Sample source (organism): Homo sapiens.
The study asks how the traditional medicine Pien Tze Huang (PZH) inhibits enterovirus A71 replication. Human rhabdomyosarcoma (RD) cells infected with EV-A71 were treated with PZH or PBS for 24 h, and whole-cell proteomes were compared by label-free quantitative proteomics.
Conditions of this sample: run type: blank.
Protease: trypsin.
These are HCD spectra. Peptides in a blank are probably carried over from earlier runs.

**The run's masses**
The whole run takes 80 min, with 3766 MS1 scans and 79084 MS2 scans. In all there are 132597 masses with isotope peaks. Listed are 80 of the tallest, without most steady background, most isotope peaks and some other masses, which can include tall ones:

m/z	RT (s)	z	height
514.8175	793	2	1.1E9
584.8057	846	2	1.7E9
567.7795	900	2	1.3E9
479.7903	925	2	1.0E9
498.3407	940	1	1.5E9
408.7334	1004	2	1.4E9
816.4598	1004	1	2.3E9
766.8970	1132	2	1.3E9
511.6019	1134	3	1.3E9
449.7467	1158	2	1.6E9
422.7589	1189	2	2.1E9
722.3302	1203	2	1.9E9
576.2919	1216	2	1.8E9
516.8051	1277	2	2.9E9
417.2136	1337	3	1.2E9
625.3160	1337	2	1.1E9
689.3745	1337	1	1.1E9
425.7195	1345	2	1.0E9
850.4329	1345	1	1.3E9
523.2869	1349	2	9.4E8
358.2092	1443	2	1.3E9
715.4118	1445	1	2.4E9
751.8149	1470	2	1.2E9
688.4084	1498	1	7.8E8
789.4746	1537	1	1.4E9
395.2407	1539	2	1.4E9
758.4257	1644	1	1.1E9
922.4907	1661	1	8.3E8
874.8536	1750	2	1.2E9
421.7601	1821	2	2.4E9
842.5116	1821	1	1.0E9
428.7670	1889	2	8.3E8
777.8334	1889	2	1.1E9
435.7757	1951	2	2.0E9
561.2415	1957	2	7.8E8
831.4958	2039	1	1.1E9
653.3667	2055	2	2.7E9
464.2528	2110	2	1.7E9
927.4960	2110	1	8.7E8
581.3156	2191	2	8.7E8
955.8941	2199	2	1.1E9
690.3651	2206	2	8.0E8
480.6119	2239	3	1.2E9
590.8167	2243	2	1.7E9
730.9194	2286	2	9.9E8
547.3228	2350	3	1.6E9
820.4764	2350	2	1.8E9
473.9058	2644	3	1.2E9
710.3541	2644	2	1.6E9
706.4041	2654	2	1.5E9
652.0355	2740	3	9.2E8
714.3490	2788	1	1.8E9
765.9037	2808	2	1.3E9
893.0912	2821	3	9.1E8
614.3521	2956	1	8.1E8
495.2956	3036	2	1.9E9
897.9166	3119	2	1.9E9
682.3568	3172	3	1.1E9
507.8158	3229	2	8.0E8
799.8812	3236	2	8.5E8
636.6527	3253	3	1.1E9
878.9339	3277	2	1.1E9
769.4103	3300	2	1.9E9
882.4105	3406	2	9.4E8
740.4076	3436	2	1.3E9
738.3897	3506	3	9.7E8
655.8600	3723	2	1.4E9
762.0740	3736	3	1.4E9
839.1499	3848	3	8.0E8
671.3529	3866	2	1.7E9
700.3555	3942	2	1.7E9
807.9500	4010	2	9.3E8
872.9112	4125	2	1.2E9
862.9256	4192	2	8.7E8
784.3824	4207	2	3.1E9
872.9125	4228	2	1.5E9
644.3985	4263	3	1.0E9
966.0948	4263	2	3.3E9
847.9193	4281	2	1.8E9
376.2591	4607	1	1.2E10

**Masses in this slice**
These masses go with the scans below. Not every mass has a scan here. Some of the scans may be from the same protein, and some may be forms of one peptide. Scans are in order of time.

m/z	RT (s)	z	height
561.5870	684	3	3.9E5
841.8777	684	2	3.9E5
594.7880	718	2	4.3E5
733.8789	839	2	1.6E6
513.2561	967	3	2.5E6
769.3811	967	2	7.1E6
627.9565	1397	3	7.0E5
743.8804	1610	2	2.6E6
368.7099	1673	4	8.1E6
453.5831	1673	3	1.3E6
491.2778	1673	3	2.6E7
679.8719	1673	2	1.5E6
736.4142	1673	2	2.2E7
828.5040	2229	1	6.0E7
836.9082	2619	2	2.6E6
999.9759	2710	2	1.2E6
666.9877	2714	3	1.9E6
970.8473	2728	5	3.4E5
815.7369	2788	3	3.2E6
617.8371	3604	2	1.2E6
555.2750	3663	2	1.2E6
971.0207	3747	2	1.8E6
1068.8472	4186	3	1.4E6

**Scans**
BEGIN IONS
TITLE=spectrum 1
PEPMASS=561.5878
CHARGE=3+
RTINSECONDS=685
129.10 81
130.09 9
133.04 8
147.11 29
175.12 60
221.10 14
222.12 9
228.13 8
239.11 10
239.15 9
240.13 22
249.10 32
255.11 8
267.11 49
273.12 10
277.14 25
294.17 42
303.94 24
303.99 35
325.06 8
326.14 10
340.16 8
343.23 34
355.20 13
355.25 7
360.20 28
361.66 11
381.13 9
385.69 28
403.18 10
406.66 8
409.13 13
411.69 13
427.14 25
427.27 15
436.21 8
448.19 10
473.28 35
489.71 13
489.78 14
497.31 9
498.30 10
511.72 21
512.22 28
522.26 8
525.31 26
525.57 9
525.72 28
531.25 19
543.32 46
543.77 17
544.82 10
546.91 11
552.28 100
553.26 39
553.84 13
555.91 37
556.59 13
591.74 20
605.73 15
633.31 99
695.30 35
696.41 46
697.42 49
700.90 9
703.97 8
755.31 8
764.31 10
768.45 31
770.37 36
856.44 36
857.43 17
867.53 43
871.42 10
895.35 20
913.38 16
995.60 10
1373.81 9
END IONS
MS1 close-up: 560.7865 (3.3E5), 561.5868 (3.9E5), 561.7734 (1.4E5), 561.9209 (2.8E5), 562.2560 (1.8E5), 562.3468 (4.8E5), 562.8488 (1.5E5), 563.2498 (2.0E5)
Candidate: HRPC(cam)TC(cam)THC(cam)IGQR
Certainty: 99%
Not ruled out: none
Labelled peaks: {"imm. C(cam)": 133.04, "y1+": 175.12, "b2-NH3+": 277.14, "b2+": 294.17, "y3+": 360.20, "y6++": 385.69, "y7++": 436.21, "b7-H2O++": 448.19, "y4+": 473.28, "b8++": 525.72, "p-NH3+++": 555.91, "b9++": 605.73, "y5+": 633.31, "y11++": 695.30, "y6+": 770.37, "y7+": 871.42, "b7-H2O+": 895.35, "b7+": 913.38}

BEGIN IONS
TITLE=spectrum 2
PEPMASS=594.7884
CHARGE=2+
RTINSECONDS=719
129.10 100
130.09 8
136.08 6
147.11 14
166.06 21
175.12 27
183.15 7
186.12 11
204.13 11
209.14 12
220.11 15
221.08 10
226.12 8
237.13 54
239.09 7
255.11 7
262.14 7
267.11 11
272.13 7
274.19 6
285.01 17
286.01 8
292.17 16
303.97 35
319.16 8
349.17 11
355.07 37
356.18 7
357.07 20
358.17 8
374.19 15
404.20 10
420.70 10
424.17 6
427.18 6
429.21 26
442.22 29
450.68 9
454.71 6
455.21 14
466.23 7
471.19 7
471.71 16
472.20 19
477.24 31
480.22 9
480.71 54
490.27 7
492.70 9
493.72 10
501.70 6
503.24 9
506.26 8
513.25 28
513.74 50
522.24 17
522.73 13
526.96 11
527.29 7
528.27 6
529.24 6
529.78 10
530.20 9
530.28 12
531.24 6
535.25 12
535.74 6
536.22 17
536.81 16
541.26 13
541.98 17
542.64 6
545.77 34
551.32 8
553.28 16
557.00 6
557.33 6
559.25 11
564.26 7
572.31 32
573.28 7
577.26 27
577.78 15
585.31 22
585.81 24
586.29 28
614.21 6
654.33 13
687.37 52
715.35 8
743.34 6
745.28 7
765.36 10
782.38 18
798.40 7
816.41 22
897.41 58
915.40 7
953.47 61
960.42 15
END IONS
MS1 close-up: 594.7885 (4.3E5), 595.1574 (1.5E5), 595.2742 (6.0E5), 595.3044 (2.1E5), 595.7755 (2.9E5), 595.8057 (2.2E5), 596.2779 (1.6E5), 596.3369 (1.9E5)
Candidate: YKDQTGGYTR
Certainty: 90%
Not ruled out: none
Labelled peaks: {"imm. Y": 136.08, "y1+": 175.12, "b2+": 292.17, "y9++": 513.25, "b4+": 535.25, "y5+": 553.28, "y6+": 654.33, "y7-NH3+": 765.36, "y7+": 782.38, "y8+": 897.41}
Likely interfering peptide: VHHEPQLSDK (2+, m/z 595.30): y1+ 147.11, b2+ 237.13, y2+ 262.14, y3+ 349.17, b3+ 374.19, b4+ 503.24, y6+ 687.37, y7+ 816.41, y8+ 953.47

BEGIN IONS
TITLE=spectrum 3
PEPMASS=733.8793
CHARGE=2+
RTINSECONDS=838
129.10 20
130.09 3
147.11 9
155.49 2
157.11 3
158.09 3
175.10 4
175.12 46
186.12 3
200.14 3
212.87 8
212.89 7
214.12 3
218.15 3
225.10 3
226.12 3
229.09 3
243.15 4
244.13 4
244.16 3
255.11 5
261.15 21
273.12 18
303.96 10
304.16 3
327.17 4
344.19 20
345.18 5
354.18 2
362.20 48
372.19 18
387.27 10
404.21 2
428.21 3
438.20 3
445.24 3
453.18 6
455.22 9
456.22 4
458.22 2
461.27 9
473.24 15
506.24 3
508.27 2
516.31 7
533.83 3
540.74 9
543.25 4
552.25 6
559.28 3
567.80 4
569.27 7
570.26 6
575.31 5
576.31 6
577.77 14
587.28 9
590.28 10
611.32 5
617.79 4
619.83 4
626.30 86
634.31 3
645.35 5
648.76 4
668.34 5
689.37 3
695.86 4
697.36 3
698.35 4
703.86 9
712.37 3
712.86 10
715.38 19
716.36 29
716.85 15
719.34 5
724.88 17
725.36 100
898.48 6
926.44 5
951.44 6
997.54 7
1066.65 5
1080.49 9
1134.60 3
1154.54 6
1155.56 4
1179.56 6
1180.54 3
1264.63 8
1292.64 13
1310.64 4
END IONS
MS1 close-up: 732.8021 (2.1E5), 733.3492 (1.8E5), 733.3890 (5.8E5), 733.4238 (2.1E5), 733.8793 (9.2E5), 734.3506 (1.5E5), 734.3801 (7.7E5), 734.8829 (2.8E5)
Candidate: NNSHVNREEVIR
Certainty: 99%
Not ruled out: none
Labelled peaks: {"y1-H2O+": 157.11, "y1-NH3+": 158.09, "y1+": 175.12, "b2+": 229.09, "y3+": 387.27, "b4+": 453.18, "y4+": 516.31, "b9++": 540.74, "b5+": 552.25, "y9-NH3++": 567.80, "y9++": 576.31, "b10++": 590.28, "y10-NH3++": 611.32, "y10++": 619.83, "y5+": 645.35, "y11-NH3++": 668.34, "p-H2O++": 724.88, "p-NH3++": 725.36, "y7-NH3+": 898.48, "b8+": 951.44, "y8-NH3+": 997.54, "b9+": 1080.49, "y9-NH3+": 1134.60, "b10+": 1179.56, "a11+": 1264.63, "b11+": 1292.64}

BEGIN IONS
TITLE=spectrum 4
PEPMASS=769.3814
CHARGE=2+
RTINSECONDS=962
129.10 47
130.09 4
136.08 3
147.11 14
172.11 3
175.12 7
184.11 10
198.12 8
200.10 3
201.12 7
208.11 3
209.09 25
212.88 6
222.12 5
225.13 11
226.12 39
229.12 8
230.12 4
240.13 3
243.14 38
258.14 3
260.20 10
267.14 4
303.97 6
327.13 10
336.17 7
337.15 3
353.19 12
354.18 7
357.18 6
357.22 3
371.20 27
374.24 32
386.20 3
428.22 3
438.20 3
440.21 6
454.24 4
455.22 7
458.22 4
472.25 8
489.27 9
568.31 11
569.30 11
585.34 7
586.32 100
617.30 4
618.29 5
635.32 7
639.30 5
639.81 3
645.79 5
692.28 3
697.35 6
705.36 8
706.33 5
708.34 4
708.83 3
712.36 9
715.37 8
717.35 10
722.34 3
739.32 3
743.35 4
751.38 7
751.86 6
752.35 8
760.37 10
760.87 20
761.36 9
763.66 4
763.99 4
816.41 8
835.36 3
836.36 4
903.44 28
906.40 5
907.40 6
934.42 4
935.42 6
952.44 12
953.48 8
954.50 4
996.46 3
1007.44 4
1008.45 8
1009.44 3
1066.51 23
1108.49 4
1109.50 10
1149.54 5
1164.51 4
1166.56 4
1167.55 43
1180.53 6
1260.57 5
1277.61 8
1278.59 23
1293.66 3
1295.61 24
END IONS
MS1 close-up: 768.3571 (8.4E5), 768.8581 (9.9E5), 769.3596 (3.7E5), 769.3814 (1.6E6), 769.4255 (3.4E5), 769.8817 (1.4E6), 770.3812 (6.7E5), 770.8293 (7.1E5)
Candidate: NKQTYSTEPN(deam)NLK
Certainty: 99%
Not ruled out: none
Labelled peaks: {"y1-H2O+": 129.10, "y1-NH3+": 130.09, "imm. Y": 136.08, "y1+": 147.11, "b2-H2O+": 225.13, "b2-NH3+": 226.12, "b2+": 243.14, "y2+": 260.20, "PN(deam)N internal": 327.13, "b3-H2O+": 353.19, "b3-NH3+": 354.18, "y3-NH3+": 357.22, "b3+": 371.20, "y3+": 374.24, "PN(deam)NL internal": 440.21, "b4-H2O+": 454.24, "b4-NH3+": 455.22, "b4+": 472.25, "y4+": 489.27, "y5-NH3+": 569.30, "y5+": 586.32, "b5-H2O+": 617.30, "b5-NH3+": 618.29, "b5+": 635.32, "y11-H2O++": 639.30, "y6-H2O+": 697.35, "y12++": 712.36, "y6+": 715.37, "b6+": 722.34, "p-H2O++": 760.37, "p-NH3++": 760.87, "y7+": 816.41, "y8+": 903.44, "b8-H2O+": 934.42, "b8-NH3+": 935.42, "b8+": 952.44, "y9+": 1066.51, "y10-H2O+": 1149.54, "b10+": 1164.51, "y10+": 1167.55, "y11-H2O+": 1277.61, "y11-NH3+": 1278.59, "y11+": 1295.61}

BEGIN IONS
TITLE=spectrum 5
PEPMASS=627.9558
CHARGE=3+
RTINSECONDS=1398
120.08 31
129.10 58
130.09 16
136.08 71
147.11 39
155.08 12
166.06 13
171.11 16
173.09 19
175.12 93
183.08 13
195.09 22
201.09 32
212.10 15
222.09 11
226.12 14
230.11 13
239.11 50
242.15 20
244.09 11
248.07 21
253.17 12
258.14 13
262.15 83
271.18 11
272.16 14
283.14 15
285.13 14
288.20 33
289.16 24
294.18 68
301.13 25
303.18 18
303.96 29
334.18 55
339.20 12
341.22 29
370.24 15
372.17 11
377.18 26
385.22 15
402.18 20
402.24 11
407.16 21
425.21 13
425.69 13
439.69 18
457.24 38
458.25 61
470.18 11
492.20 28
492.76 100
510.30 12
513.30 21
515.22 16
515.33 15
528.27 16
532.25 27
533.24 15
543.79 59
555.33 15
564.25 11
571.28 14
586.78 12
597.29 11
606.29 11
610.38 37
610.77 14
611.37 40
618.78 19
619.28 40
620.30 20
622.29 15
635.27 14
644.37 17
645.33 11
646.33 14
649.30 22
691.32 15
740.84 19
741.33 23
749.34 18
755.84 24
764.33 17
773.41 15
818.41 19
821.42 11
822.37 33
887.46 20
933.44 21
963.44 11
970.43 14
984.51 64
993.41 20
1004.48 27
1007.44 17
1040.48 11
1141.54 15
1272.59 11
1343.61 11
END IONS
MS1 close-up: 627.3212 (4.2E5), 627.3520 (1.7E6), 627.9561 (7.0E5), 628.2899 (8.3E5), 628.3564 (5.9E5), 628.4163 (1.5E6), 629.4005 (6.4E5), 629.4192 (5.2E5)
Candidate: THYHAMHADC(cam)LQELR
Certainty: 99%
Not ruled out: none
Labelled peaks: {"imm. Y": 136.08, "y1+": 175.12, "b2+": 239.11, "y2-NH3+": 271.18, "y2+": 288.20, "YHA internal": 372.17, "b3+": 402.18, "b7++": 439.69, "y4-NH3+": 528.27, "y9++": 571.28, "y12++": 740.84, "y6+": 818.41, "y13++": 822.37, "y7+": 933.44, "y8+": 1004.48, "y9+": 1141.54, "y10+": 1272.59, "y11+": 1343.61}

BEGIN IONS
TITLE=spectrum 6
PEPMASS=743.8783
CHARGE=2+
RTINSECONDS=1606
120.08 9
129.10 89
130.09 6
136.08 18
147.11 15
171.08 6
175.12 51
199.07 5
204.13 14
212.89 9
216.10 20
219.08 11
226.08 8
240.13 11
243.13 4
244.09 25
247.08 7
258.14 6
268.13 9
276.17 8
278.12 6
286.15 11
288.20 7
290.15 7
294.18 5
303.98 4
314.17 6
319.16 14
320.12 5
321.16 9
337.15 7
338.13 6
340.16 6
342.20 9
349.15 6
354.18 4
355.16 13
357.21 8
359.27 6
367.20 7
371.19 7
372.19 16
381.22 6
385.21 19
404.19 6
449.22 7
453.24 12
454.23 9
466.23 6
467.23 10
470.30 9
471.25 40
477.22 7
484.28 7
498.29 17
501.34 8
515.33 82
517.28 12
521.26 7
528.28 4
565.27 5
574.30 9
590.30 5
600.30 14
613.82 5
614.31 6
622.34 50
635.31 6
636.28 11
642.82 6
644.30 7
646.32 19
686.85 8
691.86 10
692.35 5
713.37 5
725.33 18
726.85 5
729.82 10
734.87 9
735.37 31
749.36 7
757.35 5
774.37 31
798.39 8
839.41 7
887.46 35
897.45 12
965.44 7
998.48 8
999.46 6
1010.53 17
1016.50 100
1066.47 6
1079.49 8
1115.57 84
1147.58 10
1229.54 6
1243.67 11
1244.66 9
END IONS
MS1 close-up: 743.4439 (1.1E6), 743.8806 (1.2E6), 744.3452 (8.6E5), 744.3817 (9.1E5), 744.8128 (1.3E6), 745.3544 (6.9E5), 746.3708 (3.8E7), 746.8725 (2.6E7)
Candidate: TTHHLVYPESFR
Certainty: 99%
Not ruled out: none
Labelled peaks: {"imm. F": 120.08, "imm. Y": 136.08, "y1+": 175.12, "b3+": 340.16, "y7++": 449.22, "b4+": 477.22, "y9++": 574.30, "b5+": 590.30, "y5+": 635.31, "y10++": 642.82, "p-H2O++": 734.87, "p-NH3++": 735.37, "y6+": 798.39, "y7+": 897.45, "y8+": 1010.53, "y9+": 1147.58}

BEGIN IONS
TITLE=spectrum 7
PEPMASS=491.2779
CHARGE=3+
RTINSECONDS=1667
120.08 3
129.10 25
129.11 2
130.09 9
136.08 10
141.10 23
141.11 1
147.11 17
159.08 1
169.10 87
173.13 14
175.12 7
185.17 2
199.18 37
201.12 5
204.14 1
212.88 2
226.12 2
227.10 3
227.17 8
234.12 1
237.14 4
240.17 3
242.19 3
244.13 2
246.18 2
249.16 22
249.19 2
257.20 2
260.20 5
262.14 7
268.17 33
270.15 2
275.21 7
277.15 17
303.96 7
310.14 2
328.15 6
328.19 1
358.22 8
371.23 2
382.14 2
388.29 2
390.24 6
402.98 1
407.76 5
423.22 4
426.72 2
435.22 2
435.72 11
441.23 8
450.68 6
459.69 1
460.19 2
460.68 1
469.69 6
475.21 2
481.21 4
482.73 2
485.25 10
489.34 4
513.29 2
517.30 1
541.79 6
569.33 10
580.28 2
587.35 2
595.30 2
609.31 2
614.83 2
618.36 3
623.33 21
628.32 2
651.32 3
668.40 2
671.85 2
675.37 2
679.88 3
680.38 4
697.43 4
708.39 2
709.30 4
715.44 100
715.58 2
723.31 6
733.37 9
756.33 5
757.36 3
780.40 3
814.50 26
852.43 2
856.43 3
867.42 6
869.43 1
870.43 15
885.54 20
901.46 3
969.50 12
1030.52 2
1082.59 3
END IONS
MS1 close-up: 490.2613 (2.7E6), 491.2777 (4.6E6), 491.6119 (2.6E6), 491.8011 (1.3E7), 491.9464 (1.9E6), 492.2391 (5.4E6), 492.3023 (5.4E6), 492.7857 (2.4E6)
Candidate: IIYIVHDEVKDK
Certainty: 99%
Not ruled out: none
Labelled peaks: {"y1-H2O+": 129.10, "y1-NH3+": 130.09, "imm. Y": 136.08, "y1+": 147.11, "a2+": 199.18, "b2+": 227.17, "y2-H2O+": 244.13, "y2+": 262.14, "HDE internal": 382.14, "b3+": 390.24, "y7++": 435.72, "VHDE internal": 481.21, "y8++": 485.25, "YIVH internal": 513.29, "b9++": 541.79, "y10++": 623.33, "y11++": 679.88, "y11++ 13C": 680.38, "y6+": 733.37, "y7+": 870.43, "y8+": 969.50, "b9+": 1082.59}

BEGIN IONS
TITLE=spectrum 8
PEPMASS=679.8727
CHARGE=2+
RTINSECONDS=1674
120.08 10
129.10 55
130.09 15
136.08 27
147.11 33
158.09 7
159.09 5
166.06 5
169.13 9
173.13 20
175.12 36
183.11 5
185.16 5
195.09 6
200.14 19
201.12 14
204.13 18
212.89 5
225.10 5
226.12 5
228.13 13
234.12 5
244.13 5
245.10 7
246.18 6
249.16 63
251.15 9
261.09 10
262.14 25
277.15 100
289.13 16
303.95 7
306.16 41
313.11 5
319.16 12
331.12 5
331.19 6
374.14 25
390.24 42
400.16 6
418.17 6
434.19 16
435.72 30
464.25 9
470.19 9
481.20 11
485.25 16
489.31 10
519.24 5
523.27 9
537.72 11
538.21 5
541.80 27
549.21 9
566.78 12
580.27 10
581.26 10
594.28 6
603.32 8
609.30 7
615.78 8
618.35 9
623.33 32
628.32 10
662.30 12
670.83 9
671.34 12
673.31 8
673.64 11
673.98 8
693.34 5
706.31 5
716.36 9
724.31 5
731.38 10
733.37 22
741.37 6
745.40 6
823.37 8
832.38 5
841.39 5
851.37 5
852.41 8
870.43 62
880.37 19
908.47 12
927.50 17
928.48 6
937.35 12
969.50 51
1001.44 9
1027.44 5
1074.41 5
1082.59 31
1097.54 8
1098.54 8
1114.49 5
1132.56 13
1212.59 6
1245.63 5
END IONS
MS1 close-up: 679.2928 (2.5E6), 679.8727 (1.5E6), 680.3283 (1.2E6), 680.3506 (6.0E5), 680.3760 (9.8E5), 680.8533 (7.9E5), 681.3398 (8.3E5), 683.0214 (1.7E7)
Against scan 7, this peptide measures about 113.08 Da lighter. The two peak together, so the shorter may have broken off the longer in the ion source. The peaks in common include that scan's y1+, y2+, y6+ and y10++. Shifted by that mass, divided by the ion's charge: that scan's b3+ to 277.15 (b2+ here), b9+ to 969.50 (b8+ here), b9++ to 485.25 (b8++ here).
Candidate: IYIVHDEVKDK
Certainty: 99%
Not ruled out: none
Labelled peaks: {"y1-H2O+": 129.10, "y1-NH3+": 130.09, "imm. Y": 136.08, "y1+": 147.11, "y2-H2O+": 244.13, "a2+": 249.16, "y2+": 262.14, "b2+": 277.15, "b3+": 390.24, "b7++": 435.72, "VHDE internal": 481.20, "b8++": 485.25, "b4+": 489.31, "y9++": 541.80, "y5+": 618.35, "y10++": 623.33, "y6+": 733.37, "b7+": 870.43, "b8+": 969.50, "y9+": 1082.59}

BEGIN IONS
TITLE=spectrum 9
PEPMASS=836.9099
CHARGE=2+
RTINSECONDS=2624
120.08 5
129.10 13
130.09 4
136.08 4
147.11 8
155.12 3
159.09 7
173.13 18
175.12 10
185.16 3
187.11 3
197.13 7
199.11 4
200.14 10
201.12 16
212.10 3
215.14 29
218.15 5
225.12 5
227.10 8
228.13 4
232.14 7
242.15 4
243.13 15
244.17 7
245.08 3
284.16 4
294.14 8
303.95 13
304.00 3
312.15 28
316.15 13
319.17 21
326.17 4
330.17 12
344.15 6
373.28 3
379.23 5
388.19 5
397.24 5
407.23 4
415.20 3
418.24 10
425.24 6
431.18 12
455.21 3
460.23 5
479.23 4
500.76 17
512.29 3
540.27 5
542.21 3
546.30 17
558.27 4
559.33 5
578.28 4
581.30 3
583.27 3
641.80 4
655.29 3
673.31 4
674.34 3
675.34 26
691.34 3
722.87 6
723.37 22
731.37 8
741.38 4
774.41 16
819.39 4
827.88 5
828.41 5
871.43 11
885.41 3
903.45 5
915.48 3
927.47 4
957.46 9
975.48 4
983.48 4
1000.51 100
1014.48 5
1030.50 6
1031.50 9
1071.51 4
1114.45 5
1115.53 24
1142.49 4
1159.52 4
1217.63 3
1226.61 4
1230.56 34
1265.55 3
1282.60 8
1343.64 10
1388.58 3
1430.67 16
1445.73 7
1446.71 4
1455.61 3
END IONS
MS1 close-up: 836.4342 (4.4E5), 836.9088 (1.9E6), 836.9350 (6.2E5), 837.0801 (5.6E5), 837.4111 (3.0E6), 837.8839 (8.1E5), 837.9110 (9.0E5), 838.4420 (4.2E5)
Candidate: ELSLDDPEVEQVSGR
Certainty: 99%
Not ruled out: none
Labelled peaks: {"LS-CO internal": 173.13, "y1+": 175.12, "VS internal": 187.11, "PE-CO internal": 199.11, "QV-CO internal": 200.14, "LS internal": 201.12, "a2+": 215.14, "b2-H2O+": 225.12, "PE internal": 227.10, "QV internal": 228.13, "y2+": 232.14, "b2+": 243.13, "b3-H2O+": 312.15, "SLD internal": 316.15, "y3+": 319.17, "PEV internal": 326.17, "b3+": 330.17, "LDD internal": 344.15, "y4+": 418.24, "b4-H2O+": 425.24, "SLDD internal": 431.18, "PEVE internal": 455.21, "y9++": 500.76, "b5-H2O+": 540.27, "y5+": 546.30, "b5+": 558.27, "PEVEQ internal": 583.27, "b6-H2O+": 655.29, "b6+": 673.31, "y6+": 675.34, "y7+": 774.41, "y8+": 903.45, "y9-NH3+": 983.48, "y9+": 1000.51, "y10+": 1115.53, "y11+": 1230.56, "y12+": 1343.64, "y13+": 1430.67}

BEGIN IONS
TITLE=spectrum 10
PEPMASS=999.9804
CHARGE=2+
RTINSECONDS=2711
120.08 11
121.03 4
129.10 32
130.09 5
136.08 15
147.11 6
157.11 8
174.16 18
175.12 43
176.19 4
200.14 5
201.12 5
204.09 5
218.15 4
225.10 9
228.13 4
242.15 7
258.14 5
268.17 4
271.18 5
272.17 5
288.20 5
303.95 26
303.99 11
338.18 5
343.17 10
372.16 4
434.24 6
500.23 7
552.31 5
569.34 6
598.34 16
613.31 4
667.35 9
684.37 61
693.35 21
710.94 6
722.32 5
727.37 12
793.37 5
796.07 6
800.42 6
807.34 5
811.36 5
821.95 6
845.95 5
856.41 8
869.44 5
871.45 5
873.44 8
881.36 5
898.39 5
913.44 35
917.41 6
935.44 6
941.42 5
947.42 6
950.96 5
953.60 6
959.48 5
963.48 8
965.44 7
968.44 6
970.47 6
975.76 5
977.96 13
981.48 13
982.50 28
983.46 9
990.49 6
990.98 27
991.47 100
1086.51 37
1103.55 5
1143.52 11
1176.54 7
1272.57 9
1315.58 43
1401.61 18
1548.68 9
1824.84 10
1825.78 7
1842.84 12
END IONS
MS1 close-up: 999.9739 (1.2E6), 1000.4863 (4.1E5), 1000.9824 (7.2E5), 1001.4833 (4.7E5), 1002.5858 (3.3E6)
Candidate: RGEIIDNDTEEEFYLR
Certainty: 99%
Not ruled out: none
Labelled peaks: {"imm. F": 120.08, "imm. Y": 136.08, "y1-H2O+": 157.11, "y1+": 175.12, "y2-NH3+": 271.18, "y2+": 288.20, "b3+": 343.17, "y3-NH3+": 434.24, "b5-NH3+": 552.31, "b5+": 569.34, "y4+": 598.34, "b6-NH3+": 667.35, "b6+": 684.37, "y5+": 727.37, "y6+": 856.41, "b8+": 913.44, "y7-NH3+": 968.44, "p-H2O++": 990.98, "p-NH3++": 991.47, "y8+": 1086.51, "b10+": 1143.52, "b11+": 1272.57, "y10+": 1315.58, "b12+": 1401.61, "b13+": 1548.68, "b15+": 1824.84, "y15+": 1842.84}

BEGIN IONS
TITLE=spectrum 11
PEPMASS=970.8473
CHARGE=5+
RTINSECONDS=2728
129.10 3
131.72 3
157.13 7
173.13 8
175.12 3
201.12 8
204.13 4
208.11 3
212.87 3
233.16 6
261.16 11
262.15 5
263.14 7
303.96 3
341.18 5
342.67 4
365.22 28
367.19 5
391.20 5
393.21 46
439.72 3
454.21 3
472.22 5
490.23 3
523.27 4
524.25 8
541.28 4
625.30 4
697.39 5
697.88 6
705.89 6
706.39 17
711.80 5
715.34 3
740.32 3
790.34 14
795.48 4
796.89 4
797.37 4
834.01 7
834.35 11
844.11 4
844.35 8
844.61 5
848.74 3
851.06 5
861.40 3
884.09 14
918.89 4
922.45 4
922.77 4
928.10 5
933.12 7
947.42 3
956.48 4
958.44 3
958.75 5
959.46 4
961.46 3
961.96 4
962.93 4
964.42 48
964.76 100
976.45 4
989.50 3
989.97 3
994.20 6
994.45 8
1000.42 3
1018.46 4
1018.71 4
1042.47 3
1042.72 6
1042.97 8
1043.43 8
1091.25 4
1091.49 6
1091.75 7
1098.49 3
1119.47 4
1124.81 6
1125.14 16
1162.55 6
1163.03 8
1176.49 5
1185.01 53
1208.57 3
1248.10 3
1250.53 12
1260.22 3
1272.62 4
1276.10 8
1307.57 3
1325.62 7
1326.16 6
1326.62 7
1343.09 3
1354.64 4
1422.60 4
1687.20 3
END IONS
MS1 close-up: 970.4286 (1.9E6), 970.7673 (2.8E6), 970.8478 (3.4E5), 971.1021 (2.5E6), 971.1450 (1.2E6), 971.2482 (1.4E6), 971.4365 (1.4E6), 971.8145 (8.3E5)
Candidate: VC(cam)EIHEDNSTRSSQHFYYDGELFLSQNLETKEWTMPQSSR selected as M+1
Certainty: 30%
Not ruled out: another sequence or form (prob. 70%)
Labelled peaks: {"y1+": 175.12, "y2+": 262.15, "y10++": 625.30, "b19+++": 790.34, "y13++": 796.89, "y16++": 961.46, "y16++ 13C": 961.96, "b16++": 964.42, "b19-NH3++": 1176.49, "b19++": 1185.01}

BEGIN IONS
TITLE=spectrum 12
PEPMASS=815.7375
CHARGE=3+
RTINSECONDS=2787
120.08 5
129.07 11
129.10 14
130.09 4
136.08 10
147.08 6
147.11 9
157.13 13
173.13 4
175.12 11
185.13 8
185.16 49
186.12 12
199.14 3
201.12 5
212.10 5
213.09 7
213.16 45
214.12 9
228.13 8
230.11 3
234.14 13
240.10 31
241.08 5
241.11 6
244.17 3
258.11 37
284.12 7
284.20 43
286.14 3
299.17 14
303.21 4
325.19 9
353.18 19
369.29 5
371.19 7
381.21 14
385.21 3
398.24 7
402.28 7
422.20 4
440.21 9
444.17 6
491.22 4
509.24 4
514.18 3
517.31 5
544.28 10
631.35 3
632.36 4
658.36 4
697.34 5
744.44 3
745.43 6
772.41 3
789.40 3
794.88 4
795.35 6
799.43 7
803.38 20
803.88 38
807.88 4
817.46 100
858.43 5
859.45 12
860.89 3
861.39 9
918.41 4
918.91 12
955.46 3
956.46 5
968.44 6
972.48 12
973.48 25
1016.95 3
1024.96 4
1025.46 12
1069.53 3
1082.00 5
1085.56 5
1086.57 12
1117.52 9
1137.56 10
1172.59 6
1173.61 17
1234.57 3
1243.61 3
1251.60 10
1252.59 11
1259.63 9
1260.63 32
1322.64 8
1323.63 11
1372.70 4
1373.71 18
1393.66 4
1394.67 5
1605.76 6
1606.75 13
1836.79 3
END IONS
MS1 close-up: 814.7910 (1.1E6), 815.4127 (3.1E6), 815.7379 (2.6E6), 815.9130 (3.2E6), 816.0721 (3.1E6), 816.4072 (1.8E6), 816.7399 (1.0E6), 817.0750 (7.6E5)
Candidate: VIAINVDDPDAANYN(deam)DINDVKR
Certainty: 85%
Not ruled out: VIAINVDDPDAANYNDIN(deam)DVKR (prob. 5%)
Same sequence; the site is what is uncertain.
Labelled peaks for the leading candidate: {"imm. Y": 136.08, "y1+": 175.12, "a2+": 185.16, "b2+": 213.16, "DAA internal": 258.11, "PDA internal": 284.12, "b3+": 284.20, "AIN internal": 299.17, "y2+": 303.21, "AINV internal": 398.24, "y3+": 402.28, "NVDD internal": 444.17, "y4+": 517.31, "y5+": 631.35, "y12++": 697.34, "y6+": 744.44, "y14++": 803.38, "y14++ 13C": 803.88, "y15++": 860.89, "y16++": 918.41, "y18++": 1024.96, "y9+": 1137.56, "y10-NH3+": 1234.57, "y10+": 1251.60, "y10+ 13C": 1252.59, "y11+": 1322.64, "y12+": 1393.66, "y12+ 13C": 1394.67, "y14+": 1605.76}

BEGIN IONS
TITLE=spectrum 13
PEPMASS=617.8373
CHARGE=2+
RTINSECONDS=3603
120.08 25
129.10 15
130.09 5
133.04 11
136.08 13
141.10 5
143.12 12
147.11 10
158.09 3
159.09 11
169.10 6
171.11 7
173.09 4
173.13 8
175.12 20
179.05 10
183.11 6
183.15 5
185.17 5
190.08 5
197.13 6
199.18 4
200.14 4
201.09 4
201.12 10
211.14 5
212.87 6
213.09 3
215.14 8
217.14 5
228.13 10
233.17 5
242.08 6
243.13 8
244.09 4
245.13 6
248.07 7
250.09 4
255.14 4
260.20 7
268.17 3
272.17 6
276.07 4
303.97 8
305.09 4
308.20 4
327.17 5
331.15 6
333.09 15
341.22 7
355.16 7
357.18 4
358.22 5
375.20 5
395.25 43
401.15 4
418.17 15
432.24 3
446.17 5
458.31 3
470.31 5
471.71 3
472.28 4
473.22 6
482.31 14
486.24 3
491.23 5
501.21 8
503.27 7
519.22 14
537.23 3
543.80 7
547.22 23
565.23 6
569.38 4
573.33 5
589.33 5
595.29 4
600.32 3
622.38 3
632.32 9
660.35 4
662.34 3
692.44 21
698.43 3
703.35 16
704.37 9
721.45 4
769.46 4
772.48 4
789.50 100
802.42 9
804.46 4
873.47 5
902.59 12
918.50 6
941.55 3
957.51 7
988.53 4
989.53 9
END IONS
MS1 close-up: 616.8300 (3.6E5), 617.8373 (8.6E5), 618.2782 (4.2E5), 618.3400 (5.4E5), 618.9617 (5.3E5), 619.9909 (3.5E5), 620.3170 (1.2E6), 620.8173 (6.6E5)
Candidate: GN(deam)C(cam)LPPLPLPR
Certainty: 99%
Not ruled out: none
Labelled peaks: {"imm. C(cam)": 133.04, "y1-NH3+": 158.09, "y1+": 175.12, "y2-NH3+": 255.14, "y2+": 272.17, "a3+": 305.09, "LPP internal": 308.20, "b3+": 333.09, "y7++": 395.25, "a4+": 418.17, "b4+": 446.17, "y4+": 482.31, "y10++": 589.33, "y6+": 692.44, "y7+": 789.50, "y8+": 902.59}

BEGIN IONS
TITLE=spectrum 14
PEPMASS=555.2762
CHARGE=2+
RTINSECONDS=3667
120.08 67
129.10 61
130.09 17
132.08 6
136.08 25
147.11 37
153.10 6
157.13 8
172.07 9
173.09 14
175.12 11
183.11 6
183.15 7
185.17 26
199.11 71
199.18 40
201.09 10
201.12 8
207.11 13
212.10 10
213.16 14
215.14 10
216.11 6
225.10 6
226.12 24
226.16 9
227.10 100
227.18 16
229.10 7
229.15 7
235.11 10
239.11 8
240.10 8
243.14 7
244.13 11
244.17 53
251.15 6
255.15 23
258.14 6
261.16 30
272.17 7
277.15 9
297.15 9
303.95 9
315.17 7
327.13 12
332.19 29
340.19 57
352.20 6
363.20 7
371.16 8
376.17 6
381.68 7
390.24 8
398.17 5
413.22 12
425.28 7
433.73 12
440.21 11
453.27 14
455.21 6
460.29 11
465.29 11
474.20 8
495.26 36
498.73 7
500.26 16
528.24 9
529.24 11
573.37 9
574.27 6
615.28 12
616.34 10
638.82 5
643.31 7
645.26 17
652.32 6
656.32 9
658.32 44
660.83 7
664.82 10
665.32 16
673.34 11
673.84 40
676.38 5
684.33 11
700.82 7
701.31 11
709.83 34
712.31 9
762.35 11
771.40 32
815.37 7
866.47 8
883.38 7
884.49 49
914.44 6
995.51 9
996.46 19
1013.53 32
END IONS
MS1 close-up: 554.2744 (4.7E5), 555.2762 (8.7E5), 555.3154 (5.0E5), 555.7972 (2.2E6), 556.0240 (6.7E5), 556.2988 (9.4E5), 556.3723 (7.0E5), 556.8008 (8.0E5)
Candidate: LSFFDHSTR
Certainty: 90%
Not ruled out: none
Labelled peaks: {"imm. F": 120.08, "y1+": 175.12, "b2-H2O+": 183.11, "b2+": 201.12, "y3+": 363.20, "y6++": 381.68, "y7++": 455.21, "b4+": 495.26, "y8++": 498.73, "y4+": 500.26, "y5+": 615.28, "y6+": 762.35, "y8+": 996.46}

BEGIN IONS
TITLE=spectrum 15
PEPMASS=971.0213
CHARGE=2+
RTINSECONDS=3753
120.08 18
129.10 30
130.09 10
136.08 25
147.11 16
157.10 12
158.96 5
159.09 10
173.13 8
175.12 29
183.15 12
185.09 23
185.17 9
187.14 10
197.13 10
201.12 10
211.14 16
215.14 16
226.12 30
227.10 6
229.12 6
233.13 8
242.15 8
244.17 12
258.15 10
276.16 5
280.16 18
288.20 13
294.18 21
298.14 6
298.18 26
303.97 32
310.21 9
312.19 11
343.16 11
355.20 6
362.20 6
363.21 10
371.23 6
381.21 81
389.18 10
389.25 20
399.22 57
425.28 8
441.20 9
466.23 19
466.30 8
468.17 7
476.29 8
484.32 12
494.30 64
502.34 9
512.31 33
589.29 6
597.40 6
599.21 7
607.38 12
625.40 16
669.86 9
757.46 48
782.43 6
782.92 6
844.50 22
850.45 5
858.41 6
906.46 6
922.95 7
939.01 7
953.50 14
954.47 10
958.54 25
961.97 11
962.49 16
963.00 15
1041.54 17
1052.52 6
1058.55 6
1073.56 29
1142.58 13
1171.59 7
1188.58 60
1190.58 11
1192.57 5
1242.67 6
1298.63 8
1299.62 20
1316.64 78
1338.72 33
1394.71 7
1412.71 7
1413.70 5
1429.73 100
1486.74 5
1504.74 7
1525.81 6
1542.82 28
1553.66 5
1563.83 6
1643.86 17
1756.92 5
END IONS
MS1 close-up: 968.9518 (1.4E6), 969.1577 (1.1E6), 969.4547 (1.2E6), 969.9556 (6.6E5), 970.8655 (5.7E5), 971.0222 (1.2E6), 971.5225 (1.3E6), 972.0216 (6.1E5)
Candidate: SPLTILQDDNSPGTLTLR
Certainty: 99%
Not ruled out: none
Labelled peaks: {"a2+": 157.10, "y1+": 175.12, "PL-CO internal": 183.15, "b2+": 185.09, "LT-CO internal": 187.14, "LT-H2O internal": 197.13, "PL internal": 211.14, "LT internal": 215.14, "LQ internal": 242.15, "b3-H2O+": 280.16, "y2+": 288.20, "PLT-H2O internal": 294.18, "b3+": 298.18, "PLT internal": 312.19, "SPGT internal": 343.16, "a4+": 371.23, "b4-H2O+": 381.21, "y3+": 389.25, "b4+": 399.22, "PLTI internal": 425.28, "a5+": 484.32, "b5-H2O+": 494.30, "y4+": 502.34, "b5+": 512.31, "a6+": 597.40, "b6-H2O+": 607.38, "b6+": 625.40, "y7+": 757.46, "y8+": 844.50, "y9+": 958.54, "y10+": 1073.56, "y11+": 1188.58, "y12-H2O+": 1298.63, "y12-NH3+": 1299.62, "y12+": 1316.64, "y13-NH3+": 1412.71, "y13+": 1429.73, "y14+": 1542.82, "y15+": 1643.86}

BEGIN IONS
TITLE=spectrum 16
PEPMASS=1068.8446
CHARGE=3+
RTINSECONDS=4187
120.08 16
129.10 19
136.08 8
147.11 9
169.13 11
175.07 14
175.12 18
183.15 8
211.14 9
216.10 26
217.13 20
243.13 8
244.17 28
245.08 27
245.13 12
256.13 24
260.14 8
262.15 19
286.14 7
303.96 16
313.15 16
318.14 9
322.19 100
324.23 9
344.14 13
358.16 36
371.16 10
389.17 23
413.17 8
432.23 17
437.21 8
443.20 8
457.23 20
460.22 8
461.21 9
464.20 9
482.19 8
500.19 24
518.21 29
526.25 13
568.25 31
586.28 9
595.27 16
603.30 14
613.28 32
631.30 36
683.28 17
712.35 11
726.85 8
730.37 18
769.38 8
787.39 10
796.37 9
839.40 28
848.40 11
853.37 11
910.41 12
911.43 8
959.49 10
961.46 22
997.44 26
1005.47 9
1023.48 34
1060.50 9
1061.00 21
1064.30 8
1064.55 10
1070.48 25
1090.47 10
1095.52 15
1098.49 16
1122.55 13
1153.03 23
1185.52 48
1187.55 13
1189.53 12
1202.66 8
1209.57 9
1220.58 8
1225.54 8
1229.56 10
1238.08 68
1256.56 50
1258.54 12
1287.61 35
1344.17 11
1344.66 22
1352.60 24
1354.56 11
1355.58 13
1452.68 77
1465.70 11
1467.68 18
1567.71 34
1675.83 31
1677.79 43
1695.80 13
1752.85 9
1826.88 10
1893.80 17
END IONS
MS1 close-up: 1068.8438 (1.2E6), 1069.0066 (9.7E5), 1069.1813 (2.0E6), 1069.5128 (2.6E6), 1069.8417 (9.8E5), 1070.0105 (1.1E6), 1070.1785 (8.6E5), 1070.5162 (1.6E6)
Candidate: SSVDELVGIDYSLMKDPVASTSNLDMDFR
Certainty: 99%
Not ruled out: none
Labelled peaks: {"imm. F": 120.08, "imm. Y": 136.08, "b2+": 175.07, "y1+": 175.12, "EL internal": 243.13, "DE internal": 245.08, "b3-H2O+": 256.13, "MK internal": 260.14, "GID internal": 286.14, "y2+": 322.19, "VDE internal": 344.14, "DEL internal": 358.16, "b4-H2O+": 371.16, "b4+": 389.17, "y3+": 437.21, "VDEL internal": 457.23, "b5-H2O+": 500.19, "b5+": 518.21, "y4+": 568.25, "a6+": 603.30, "b6-H2O+": 613.28, "b6+": 631.30, "y5+": 683.28, "b7-H2O+": 712.35, "y13++": 726.85, "b7+": 730.37, "b8-H2O+": 769.38, "b8+": 787.39, "y6+": 796.37, "y15-H2O++": 839.40, "y15++": 848.40, "y7+": 910.41, "y17-H2O++": 961.46, "y8+": 997.44, "y18-NH3++": 1005.47, "y19++": 1095.52, "y9+": 1098.49, "y20++": 1153.03, "y10+": 1185.52, "y21++": 1209.57, "y22-NH3++": 1229.56, "y22++": 1238.08, "y11+": 1256.56, "y23++": 1287.61, "y24++": 1344.17, "y13+": 1452.68, "y14+": 1567.71, "y15-H2O+": 1677.79, "y15+": 1695.80, "b16+": 1752.85}

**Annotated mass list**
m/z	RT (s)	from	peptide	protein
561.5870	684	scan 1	HRPC(cam)TC(cam)THC(cam)IGQR	ST3GAL1
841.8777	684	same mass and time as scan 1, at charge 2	HRPC(cam)TC(cam)THC(cam)IGQR	ST3GAL1
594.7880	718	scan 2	YKDQTGGYTR	MRPL17
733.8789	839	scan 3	NNSHVNREEVIR	THUMPD1
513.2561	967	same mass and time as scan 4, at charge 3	NKQTYSTEPN(deam)NLK	RPL28
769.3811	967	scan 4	NKQTYSTEPN(deam)NLK	RPL28
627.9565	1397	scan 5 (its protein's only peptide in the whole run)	THYHAMHADC(cam)LQELR	MICA (rests on one peptide)
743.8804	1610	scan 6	TTHHLVYPESFR	ST3GAL1
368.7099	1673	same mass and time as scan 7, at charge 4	IIYIVHDEVKDK	PSMA3
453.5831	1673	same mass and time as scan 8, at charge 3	IYIVHDEVKDK	PSMA3
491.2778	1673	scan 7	IIYIVHDEVKDK	PSMA3
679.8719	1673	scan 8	IYIVHDEVKDK	PSMA3
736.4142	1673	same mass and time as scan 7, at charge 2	IIYIVHDEVKDK	PSMA3
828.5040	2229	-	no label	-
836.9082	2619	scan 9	ELSLDDPEVEQVSGR	AARSD1
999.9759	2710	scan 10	RGEIIDNDTEEEFYLR	CTNNBL1
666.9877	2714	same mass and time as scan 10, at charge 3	RGEIIDNDTEEEFYLR	CTNNBL1
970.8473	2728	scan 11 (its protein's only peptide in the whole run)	VC(cam)EIHEDNSTRSSQHFYYDGELFLSQNLETKEWTMPQSSR selected as M+1 (only a guess)	MICA, if the peptide is right (rests on one peptide)
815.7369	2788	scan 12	VIAINVDDPDAANYN(deam)DINDVKR (site uncertain)	PPA1
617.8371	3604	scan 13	GN(deam)C(cam)LPPLPLPR	MRPL17
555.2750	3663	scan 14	LSFFDHSTR	DYNC1I2
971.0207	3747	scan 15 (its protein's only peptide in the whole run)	SPLTILQDDNSPGTLTLR	CDCA3 (rests on one peptide)
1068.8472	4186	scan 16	SSVDELVGIDYSLMKDPVASTSNLDMDFR	PLTP

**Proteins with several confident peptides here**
- Scans 1 and 6: 2 peptides of CMP-N-acetylneuraminate-beta-galactosamide-alpha-2,3-sialyltransferase 1 (ST3GAL1, Q11201). These scans cover residues 56-68 and 185-196 of its 340 residues.
- Scans 2 and 13: 2 peptides of Large ribosomal subunit protein bL17m (MRPL17, Q9NRX2). These scans cover residues 97-106 and 127-137 of its 175 residues.
- Scans 7 and 8: 2 peptides of Proteasome subunit alpha type-3 (PSMA3, P25788). These scans cover residues 197-208 of its 255 residues.